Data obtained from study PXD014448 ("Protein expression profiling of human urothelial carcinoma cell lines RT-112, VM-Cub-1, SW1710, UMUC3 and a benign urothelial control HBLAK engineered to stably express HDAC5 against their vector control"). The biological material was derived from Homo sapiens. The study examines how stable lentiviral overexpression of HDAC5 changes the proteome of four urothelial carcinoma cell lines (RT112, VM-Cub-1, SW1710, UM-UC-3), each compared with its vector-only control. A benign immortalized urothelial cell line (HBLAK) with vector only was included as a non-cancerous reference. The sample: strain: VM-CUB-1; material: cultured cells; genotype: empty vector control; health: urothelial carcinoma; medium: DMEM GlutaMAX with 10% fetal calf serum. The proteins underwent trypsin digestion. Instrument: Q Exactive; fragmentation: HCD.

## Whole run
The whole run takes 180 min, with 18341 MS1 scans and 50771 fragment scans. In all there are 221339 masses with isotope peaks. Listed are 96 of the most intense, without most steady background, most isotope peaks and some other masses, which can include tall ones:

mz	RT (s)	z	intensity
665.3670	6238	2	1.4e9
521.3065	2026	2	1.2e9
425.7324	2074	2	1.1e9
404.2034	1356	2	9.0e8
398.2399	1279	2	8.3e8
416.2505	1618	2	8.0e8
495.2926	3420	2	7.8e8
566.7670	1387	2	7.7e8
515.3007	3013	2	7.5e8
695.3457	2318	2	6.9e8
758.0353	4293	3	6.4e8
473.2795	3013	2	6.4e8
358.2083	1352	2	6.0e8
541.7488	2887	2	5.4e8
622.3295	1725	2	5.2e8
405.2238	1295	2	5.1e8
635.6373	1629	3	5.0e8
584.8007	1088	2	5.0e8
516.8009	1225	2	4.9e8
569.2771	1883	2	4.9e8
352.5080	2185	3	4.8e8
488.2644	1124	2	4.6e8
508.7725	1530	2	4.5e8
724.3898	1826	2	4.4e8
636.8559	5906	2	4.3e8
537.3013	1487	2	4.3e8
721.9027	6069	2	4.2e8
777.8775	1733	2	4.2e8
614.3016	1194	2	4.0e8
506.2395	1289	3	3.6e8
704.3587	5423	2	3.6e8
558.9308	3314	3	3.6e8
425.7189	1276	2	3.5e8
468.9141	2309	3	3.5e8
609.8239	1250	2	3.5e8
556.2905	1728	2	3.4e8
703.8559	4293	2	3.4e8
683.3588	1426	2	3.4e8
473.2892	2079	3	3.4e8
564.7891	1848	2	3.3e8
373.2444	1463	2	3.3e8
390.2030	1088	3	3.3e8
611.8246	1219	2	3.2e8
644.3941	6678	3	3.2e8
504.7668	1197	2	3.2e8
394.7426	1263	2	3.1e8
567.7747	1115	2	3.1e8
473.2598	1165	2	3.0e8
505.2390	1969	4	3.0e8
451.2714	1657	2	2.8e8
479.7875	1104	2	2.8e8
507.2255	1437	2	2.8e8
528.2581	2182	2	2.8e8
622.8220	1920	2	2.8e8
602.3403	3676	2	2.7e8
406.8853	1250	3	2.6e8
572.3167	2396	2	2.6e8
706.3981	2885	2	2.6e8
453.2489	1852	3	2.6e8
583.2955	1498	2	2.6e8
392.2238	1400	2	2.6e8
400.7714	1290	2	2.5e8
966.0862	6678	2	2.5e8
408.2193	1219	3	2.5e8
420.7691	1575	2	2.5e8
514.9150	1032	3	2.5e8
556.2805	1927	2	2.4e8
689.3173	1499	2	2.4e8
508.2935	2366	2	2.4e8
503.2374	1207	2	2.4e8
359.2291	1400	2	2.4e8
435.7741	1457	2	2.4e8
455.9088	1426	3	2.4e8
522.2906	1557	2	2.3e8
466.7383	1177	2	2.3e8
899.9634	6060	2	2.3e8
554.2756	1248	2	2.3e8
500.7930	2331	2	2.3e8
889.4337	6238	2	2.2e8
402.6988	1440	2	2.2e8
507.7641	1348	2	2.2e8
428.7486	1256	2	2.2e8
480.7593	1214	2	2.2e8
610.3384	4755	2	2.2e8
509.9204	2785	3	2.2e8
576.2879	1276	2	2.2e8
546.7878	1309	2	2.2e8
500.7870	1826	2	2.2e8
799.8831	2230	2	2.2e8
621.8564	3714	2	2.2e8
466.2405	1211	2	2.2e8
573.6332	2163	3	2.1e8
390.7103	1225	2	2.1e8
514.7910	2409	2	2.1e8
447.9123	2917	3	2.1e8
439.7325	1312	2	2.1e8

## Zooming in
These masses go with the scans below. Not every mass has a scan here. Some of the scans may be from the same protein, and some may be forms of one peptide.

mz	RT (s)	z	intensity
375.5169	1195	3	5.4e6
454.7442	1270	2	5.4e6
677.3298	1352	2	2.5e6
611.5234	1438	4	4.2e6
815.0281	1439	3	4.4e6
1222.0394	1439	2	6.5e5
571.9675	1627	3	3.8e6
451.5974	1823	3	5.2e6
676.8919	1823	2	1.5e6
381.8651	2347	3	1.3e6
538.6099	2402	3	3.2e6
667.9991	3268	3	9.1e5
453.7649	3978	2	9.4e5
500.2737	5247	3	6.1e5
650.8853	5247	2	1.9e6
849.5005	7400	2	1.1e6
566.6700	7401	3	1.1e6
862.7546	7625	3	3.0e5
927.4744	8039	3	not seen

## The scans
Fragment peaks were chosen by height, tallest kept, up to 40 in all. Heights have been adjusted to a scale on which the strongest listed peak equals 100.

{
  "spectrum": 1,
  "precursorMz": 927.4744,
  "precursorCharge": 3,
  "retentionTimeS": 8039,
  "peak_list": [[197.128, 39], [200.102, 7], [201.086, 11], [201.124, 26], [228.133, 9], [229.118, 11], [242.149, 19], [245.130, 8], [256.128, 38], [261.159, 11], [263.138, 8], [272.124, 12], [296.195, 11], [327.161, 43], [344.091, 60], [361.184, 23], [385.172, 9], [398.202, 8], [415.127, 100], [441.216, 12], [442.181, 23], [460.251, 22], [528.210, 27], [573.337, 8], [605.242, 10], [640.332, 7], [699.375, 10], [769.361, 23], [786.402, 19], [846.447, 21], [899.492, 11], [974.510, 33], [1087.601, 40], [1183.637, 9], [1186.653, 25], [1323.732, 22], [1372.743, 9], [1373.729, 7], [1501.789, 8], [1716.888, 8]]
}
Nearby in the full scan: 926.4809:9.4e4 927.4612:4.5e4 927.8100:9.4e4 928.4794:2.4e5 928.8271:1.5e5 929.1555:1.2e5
Ions assigned: 361.184 -> y3 +GER; 460.251 -> y4 +V; 573.337 -> y5 +I; 846.447 -> y7 +C[Carbamidomethyl]L; 974.510 -> y8 +Q; 1087.601 -> y9 +I; 1186.653 -> y10 +V; 1372.743 -> y11 +W; 1501.789 -> y12 +E; 1716.888 -> y14 +SQ; 1183.637 -> y20^2+; 344.091 -> b3 +C[Pyro-carbamidomethyl]AE; 415.127 -> b4 +A; 528.210 -> b5 +L; 769.361 -> b7 +QL; 197.128 -> PV internal; 201.086 -> AE internal; 242.149 -> LQ internal; 272.124 -> AEA internal; 296.195 -> PVV internal; 640.332 -> PVVSQE internal
Best hit: C[Pyro-carbamidomethyl]AEALQLPVVSQEWVIQC[Carbamidomethyl]LIVGER (70%)

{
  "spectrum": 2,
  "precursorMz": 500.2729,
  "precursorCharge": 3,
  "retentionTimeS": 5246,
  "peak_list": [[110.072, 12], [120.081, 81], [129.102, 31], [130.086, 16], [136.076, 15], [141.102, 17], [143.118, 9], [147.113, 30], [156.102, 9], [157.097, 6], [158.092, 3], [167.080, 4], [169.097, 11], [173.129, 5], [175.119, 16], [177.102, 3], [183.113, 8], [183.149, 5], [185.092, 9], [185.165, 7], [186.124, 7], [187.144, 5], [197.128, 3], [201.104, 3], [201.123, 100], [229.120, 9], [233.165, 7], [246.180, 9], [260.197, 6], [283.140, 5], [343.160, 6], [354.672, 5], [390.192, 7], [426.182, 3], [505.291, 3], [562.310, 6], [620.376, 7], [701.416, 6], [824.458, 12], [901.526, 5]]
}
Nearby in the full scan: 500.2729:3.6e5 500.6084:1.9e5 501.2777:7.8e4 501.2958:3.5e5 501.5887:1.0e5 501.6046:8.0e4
Ions assigned: 147.113 -> y1 +K; 246.180 -> y2 +V; 620.376 -> y6; 824.458 -> y8 +GF; 505.291 -> y9^2+ +K[Carbamidomethyl]; 562.310 -> y10^2+ +N; 229.120 -> b2 +DI; 129.102 -> y1-H2O; 130.086 -> y1-NH3; 201.123 -> a2; 120.081 -> immonium F
Best hit: DIFNK[Carbamidomethyl]GFGFGLVK (70%)

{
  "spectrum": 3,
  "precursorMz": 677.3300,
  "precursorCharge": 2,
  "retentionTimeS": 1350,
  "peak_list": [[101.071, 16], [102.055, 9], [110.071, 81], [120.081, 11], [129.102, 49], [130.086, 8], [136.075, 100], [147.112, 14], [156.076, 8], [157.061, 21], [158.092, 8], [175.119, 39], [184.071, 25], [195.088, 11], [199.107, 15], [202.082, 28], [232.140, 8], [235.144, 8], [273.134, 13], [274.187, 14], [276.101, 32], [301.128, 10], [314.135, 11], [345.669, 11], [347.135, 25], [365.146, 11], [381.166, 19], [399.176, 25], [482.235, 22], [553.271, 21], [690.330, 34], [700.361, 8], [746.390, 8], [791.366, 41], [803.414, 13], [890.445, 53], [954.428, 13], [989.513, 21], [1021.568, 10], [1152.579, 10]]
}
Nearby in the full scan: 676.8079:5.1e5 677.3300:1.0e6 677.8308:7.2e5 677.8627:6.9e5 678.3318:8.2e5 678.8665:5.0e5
Ions assigned: 175.119 -> y1 +R; 553.271 -> y5; 690.330 -> y6 +H; 345.669 -> y6^2+; 803.414 -> y7 +I; 890.445 -> y8 +S; 989.513 -> y9 +V; 1152.579 -> y10 +Y; 202.082 -> b2 +[Carbamidomethyl]-GS; 365.146 -> b3 +Y; 158.092 -> y1-NH3; 184.071 -> b2-H2O; 347.135 -> b3-H2O; 110.071 -> immonium H; 120.081 -> immonium F; 136.075 -> immonium Y
Best hit: [Carbamidomethyl]-GSYVSIHSSGFR (65%)

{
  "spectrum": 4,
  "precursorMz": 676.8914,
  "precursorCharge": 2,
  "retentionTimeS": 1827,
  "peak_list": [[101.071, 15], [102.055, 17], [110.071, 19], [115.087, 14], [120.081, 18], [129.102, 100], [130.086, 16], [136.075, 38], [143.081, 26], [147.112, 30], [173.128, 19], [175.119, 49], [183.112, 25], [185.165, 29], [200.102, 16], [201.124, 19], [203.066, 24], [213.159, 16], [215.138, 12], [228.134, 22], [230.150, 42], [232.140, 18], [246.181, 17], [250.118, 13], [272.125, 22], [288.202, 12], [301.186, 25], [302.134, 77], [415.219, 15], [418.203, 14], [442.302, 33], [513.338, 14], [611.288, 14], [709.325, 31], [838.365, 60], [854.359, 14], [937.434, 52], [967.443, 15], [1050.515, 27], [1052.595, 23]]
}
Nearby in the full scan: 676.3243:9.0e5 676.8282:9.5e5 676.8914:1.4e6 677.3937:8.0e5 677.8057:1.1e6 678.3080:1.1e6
Ions assigned: 147.112 -> y1 +K; 246.181 -> y2 +V; 442.302 -> y4 +PV; 513.338 -> y5 +A; 1052.595 -> y10; 230.150 -> b2 +TK; 301.186 -> b3 +A; 129.102 -> y1-H2O; 130.086 -> y1-NH3
Best hit: TKAPDDLVAPVVK (99%)

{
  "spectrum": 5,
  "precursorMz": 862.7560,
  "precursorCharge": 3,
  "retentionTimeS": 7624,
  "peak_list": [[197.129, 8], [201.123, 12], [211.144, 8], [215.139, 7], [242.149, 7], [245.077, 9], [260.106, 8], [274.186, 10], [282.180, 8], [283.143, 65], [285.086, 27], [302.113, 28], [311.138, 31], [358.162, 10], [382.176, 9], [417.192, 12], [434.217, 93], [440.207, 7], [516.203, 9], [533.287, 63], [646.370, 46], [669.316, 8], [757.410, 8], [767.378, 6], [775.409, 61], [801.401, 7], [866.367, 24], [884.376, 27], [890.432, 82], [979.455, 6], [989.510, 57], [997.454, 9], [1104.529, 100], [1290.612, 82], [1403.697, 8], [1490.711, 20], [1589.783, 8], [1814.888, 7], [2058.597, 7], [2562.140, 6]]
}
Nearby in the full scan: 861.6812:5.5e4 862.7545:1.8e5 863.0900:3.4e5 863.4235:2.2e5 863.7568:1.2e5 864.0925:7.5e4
Ions assigned: 274.186 -> y2 +VR; 434.217 -> y3 +C[Carbamidomethyl]; 533.287 -> y4 +V; 646.370 -> y5 +L; 775.409 -> y6 +E; 890.432 -> y7 +D; 989.510 -> y8 +V; 1104.529 -> y9 +D; 1290.612 -> y10 +W; 1403.697 -> y11 +L; 1490.711 -> y12 +S; 1589.783 -> y13 +V; 311.138 -> b2 +YF; 382.176 -> b3 +A; 884.376 -> b9; 997.454 -> b10 +L; 417.192 -> y3-NH3; 757.410 -> y6-H2O; 866.367 -> b9-H2O; 979.455 -> b10-H2O; 283.143 -> a2; 201.123 -> SL internal; 245.077 -> DE internal; 260.106 -> VC[Carbamidomethyl] internal; 302.113 -> WD internal; 358.162 -> DEL internal; 516.203 -> WDVD internal
Best hit: YFATGSADALVSLWDVDELVC[Carbamidomethyl]VR (99%)

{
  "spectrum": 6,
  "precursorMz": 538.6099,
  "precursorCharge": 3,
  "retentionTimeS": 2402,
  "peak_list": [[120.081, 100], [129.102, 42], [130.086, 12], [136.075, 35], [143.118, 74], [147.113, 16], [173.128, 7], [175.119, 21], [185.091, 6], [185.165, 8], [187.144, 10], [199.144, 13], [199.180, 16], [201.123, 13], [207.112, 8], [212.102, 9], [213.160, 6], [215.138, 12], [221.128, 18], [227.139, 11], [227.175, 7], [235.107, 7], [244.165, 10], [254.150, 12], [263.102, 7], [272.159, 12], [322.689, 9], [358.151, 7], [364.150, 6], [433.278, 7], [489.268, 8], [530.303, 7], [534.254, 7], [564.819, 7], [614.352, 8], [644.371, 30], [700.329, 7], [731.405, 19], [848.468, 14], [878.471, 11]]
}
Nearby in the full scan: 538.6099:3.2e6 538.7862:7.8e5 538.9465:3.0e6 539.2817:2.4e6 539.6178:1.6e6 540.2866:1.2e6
Ions assigned: 147.113 -> y1 +K; 433.278 -> y4 +TGK; 644.371 -> y6 +PN; 322.689 -> y6^2+; 731.405 -> y7 +S; 878.471 -> y8 +F; 272.159 -> b2 +[Carbamidomethyl]-LT; 534.254 -> b4 +FD; 129.102 -> y1-H2O; 130.086 -> y1-NH3; 254.150 -> b2-H2O; 143.118 -> a1; 244.165 -> a2; 185.091 -> SP internal; 207.112 -> FS-CO internal; 212.102 -> PN internal; 235.107 -> FS internal; 263.102 -> FD internal; 364.150 -> TFD internal; 120.081 -> immonium F
Best hit: [Carbamidomethyl]-LTFDTTFSPNTGKK (70%)

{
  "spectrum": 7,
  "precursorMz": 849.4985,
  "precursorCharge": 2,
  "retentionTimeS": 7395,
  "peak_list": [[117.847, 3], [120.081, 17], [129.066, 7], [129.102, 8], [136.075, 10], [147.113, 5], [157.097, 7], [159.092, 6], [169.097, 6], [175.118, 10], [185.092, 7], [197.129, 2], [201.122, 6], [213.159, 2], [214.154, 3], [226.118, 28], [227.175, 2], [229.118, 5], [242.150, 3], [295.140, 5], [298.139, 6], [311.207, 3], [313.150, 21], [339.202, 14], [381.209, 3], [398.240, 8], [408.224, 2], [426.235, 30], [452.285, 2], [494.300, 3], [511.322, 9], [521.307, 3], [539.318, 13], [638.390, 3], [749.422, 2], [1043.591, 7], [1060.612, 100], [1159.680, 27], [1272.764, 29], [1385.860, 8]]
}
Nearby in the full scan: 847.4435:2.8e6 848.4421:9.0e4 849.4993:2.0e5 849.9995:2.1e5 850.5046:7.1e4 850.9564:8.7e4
Ions assigned: 175.118 -> y1 +R; 749.422 -> y6; 1060.612 -> y9 +PTL; 1159.680 -> y10 +V; 1272.764 -> y11 +L; 1385.860 -> y12 +I; 185.092 -> b2 +SP; 313.150 -> b3 +Q; 426.235 -> b4 +I; 539.318 -> b5 +L; 638.390 -> b6 +V; 1043.591 -> y9-NH3; 295.140 -> b3-H2O; 408.224 -> b4-H2O; 521.307 -> b5-H2O; 157.097 -> a2; 398.240 -> a4; 511.322 -> a5; 197.129 -> VP internal; 201.122 -> LS internal; 213.159 -> LV internal; 214.154 -> QI-CO internal; 226.118 -> PQ internal; 227.175 -> IL internal; 242.150 -> QI internal; 339.202 -> PQI internal; 452.285 -> PQIL internal; 120.081 -> immonium F
Best hit: SPQILVPTLFNLLSR (99%)

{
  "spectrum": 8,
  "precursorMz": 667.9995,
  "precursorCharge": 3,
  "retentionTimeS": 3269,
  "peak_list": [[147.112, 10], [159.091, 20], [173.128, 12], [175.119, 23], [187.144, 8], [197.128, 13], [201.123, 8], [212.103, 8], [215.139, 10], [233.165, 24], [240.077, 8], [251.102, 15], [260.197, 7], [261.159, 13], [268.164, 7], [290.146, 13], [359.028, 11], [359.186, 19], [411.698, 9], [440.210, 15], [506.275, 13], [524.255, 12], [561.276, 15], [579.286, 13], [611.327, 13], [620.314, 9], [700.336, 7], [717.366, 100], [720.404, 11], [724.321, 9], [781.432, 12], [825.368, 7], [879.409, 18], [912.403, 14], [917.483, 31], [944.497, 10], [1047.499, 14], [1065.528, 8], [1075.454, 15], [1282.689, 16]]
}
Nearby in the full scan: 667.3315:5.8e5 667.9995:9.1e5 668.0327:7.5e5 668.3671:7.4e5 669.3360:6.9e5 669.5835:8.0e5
Ions assigned: 147.112 -> y1 +K; 411.698 -> y9^2+; 879.409 -> y10 +G; 440.210 -> y10^2+; 201.123 -> b2 +SI; 717.366 -> y8-H2O; 359.186 -> y8-H2O^2+; 173.128 -> a2
Best hit: SISFSVGASSVVGSGGSSDKGK picked at isotope +2 (60%); alternatively ITDFGLC[Carbamidomethyl]KEGIKDGATM[Oxidation]K picked at isotope +2 (10%)

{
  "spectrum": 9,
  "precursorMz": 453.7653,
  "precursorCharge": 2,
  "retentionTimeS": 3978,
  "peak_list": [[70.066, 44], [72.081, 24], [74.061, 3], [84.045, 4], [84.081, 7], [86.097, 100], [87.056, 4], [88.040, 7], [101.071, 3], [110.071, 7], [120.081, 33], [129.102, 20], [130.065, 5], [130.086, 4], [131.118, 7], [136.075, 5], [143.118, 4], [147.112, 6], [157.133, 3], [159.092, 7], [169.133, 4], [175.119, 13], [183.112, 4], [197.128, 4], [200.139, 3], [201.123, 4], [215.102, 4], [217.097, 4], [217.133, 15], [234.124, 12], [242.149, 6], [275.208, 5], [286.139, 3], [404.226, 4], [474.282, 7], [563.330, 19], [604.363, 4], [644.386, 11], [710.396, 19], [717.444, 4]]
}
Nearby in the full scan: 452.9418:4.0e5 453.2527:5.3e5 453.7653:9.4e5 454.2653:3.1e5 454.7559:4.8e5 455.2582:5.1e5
Ions assigned: 175.119 -> y1 +R; 563.330 -> y5; 710.396 -> y6 +F; 404.226 -> y7^2+ +P; 197.128 -> b2 +VP; 169.133 -> a2; 242.149 -> GAL internal; 70.066 -> immonium P; 72.081 -> immonium V; 86.097 -> immonium L/I; 120.081 -> immonium F
Best hit: VPFGALFR (98%)

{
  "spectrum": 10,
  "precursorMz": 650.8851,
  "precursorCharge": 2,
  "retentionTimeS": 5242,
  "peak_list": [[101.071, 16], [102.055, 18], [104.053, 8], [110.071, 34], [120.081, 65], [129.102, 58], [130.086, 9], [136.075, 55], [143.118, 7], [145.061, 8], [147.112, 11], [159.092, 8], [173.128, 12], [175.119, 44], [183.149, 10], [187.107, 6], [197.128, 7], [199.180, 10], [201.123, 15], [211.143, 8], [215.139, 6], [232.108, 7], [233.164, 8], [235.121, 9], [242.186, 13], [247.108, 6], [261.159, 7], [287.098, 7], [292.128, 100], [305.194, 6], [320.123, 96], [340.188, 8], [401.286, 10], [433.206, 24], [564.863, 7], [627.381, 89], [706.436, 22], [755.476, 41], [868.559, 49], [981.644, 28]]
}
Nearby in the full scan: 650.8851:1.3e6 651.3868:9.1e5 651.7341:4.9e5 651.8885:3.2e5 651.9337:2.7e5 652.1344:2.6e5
Ions assigned: 175.119 -> y1 +R; 401.286 -> y3 +LL; 627.381 -> y5 +PE; 755.476 -> y6 +K; 868.559 -> y7 +L; 981.644 -> y8 +L; 564.863 -> y9^2+ +F; 320.123 -> b2 +[Carbamidomethyl]-DF; 433.206 -> b3 +L; 145.061 -> a1; 292.128 -> a2; 233.164 -> FL-CO internal; 242.186 -> LK internal; 261.159 -> FL internal; 340.188 -> PEL internal; 102.055 -> immonium E; 120.081 -> immonium F
Best hit: [Carbamidomethyl]-DFLLKPELLR (75%); alternatively D[Carbamidomethyl]FLLKPELLR (10%)

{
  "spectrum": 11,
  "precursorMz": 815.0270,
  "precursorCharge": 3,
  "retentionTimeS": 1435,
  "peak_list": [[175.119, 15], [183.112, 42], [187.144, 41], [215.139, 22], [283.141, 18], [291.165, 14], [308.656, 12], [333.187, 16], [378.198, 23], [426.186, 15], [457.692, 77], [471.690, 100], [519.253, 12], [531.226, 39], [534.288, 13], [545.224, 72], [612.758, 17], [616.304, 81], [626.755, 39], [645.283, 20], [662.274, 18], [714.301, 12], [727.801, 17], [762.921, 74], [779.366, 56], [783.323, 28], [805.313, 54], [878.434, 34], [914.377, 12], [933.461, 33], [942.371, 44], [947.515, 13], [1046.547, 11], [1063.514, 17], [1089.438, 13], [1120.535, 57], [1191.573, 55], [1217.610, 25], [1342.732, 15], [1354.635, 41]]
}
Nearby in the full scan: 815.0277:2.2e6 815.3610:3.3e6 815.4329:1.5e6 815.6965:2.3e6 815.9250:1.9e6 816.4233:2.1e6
Ions assigned: 175.119 -> y1 +R; 333.187 -> y3 +AS; 519.253 -> y5 +GE; 616.304 -> y6 +P; 308.656 -> y6^2+; 779.366 -> y7 +Y; 878.434 -> y8 +V; 1063.514 -> y10 +GQ; 1120.535 -> y11 +G; 1191.573 -> y12 +A; 1354.635 -> y13 +Y; 645.283 -> b5; 805.313 -> b6 +C[Carbamidomethyl]; 942.371 -> b7 +H; 471.690 -> b7^2+; 1089.438 -> b8 +F; 545.224 -> b8^2+; 626.755 -> b9^2+ +Y; 662.274 -> b10^2+ +A; 783.323 -> b13^2+ +GGQ; 914.377 -> a7
Best hit: TREEEC[Carbamidomethyl]HFYAGGQVYPGEASR (99%)

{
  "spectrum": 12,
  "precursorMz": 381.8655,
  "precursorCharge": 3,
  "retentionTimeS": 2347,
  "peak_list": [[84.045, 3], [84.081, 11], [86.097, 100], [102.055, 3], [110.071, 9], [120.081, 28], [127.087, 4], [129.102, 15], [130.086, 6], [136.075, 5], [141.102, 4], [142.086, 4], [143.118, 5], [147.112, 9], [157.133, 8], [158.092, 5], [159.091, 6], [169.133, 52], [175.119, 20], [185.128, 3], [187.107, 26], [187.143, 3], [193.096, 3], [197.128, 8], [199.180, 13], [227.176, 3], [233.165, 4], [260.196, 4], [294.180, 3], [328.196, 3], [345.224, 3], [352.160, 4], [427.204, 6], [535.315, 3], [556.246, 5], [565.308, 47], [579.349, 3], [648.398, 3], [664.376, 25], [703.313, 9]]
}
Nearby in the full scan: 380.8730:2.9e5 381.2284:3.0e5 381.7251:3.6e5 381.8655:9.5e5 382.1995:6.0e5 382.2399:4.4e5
Ions assigned: 175.119 -> y1 +R; 427.204 -> y3 +HD; 556.246 -> y4 +E; 703.313 -> y5 +F; 352.160 -> y5^2+; 158.092 -> y1-NH3; 187.107 -> a2; 199.180 -> LL-CO internal; 227.176 -> LL internal; 84.045 -> immonium E-H2O; 86.097 -> immonium L/I; 102.055 -> immonium E; 110.071 -> immonium H; 120.081 -> immonium F
Best hit: DVLLFEHDR (99%)

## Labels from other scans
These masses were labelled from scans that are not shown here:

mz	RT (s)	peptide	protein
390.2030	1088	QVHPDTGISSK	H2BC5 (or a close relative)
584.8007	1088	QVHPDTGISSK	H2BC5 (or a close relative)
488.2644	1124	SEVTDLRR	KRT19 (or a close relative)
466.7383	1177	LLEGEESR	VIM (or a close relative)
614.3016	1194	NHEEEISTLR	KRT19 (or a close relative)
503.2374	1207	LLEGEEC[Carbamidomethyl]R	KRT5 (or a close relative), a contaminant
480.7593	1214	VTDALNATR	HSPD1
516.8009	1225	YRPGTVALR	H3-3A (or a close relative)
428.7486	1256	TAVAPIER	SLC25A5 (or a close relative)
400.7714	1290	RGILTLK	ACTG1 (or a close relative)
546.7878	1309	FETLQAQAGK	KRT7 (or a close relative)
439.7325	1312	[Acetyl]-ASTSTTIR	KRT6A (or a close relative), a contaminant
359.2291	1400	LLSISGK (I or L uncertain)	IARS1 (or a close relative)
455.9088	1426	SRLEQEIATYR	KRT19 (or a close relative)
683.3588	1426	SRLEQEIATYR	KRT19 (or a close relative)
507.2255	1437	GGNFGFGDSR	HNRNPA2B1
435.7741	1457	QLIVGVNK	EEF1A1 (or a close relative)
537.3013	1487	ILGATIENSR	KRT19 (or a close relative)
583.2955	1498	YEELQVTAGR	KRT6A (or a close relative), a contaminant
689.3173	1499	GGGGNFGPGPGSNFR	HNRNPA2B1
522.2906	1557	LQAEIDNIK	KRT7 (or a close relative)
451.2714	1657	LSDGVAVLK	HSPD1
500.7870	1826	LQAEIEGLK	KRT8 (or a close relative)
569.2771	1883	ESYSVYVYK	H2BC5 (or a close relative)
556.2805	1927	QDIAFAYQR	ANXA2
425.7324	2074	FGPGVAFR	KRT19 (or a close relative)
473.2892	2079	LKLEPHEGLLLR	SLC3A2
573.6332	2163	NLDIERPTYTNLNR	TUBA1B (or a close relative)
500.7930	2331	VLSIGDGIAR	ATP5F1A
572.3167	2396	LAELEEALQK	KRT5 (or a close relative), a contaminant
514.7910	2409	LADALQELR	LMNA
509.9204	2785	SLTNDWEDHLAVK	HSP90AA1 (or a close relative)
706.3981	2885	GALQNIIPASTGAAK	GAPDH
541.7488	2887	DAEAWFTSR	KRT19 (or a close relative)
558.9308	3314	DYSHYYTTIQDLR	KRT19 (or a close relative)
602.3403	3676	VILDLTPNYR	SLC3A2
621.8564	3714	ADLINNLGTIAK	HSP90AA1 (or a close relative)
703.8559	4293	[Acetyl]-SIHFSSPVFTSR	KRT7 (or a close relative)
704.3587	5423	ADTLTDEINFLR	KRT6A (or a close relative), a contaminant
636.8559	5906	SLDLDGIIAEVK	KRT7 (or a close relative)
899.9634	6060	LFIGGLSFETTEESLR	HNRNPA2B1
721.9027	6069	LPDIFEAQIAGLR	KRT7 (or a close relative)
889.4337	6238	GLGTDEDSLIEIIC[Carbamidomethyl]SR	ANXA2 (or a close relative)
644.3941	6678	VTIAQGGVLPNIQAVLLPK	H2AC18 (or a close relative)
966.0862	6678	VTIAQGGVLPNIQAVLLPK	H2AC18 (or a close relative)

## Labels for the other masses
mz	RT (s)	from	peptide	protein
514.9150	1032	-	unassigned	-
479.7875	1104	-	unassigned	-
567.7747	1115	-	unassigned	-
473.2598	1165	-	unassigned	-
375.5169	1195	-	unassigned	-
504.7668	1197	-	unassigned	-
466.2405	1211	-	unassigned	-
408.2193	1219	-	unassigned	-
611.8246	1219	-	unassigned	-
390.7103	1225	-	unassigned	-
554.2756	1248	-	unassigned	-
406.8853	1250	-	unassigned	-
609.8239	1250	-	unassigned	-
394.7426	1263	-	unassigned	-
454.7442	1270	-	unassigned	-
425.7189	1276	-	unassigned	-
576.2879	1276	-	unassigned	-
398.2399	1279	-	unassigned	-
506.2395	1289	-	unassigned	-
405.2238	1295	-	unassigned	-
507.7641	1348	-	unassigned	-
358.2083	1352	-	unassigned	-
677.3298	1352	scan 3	[Carbamidomethyl]-GSYVSIHSSGFR (uncertain)	DDX39B (or a close relative), if the peptide is right
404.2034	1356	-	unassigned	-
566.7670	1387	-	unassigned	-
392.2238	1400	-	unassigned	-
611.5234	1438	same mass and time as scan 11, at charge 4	TREEEC[Carbamidomethyl]HFYAGGQVYPGEASR	PRDX4
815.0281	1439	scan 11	TREEEC[Carbamidomethyl]HFYAGGQVYPGEASR	PRDX4
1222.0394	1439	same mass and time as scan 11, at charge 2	TREEEC[Carbamidomethyl]HFYAGGQVYPGEASR	PRDX4
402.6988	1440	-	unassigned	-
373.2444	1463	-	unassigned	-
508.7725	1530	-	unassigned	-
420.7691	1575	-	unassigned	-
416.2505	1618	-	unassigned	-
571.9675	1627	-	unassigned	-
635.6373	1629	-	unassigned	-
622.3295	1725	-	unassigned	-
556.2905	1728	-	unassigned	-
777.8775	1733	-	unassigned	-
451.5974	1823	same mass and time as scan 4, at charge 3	TKAPDDLVAPVVK	PRPF4
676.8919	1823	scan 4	TKAPDDLVAPVVK	PRPF4
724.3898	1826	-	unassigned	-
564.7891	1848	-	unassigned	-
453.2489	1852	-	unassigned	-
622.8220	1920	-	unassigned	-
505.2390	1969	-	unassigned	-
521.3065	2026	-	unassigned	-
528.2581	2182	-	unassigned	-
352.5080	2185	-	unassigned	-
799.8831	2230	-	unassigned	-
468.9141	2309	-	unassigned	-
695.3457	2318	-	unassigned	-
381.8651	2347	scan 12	DVLLFEHDR	TMEM223
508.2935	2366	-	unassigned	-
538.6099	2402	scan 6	[Carbamidomethyl]-LTFDTTFSPNTGKK (uncertain)	VDAC2, if the peptide is right
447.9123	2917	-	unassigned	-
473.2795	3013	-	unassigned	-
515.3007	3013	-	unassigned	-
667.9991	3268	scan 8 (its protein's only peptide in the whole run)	SISFSVGASSVVGSGGSSDKGK picked at isotope +2 (uncertain)	SIRT3, if the peptide is right (rests on one peptide)
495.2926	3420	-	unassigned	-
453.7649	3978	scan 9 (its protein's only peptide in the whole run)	VPFGALFR	PRXL2C (rests on one peptide)
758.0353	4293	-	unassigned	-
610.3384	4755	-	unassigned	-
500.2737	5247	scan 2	DIFNK[Carbamidomethyl]GFGFGLVK (uncertain)	VDAC2, if the peptide is right
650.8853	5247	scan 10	[Carbamidomethyl]-DFLLKPELLR (site uncertain)	DDX39B (or a close relative)
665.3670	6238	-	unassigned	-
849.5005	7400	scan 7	SPQILVPTLFNLLSR	HEATR1
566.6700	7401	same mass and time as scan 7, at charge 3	SPQILVPTLFNLLSR	HEATR1
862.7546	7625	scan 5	YFATGSADALVSLWDVDELVC[Carbamidomethyl]VR	THOC3
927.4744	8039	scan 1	C[Pyro-carbamidomethyl]AEALQLPVVSQEWVIQC[Carbamidomethyl]LIVGER (uncertain)	TP53BP1, if the peptide is right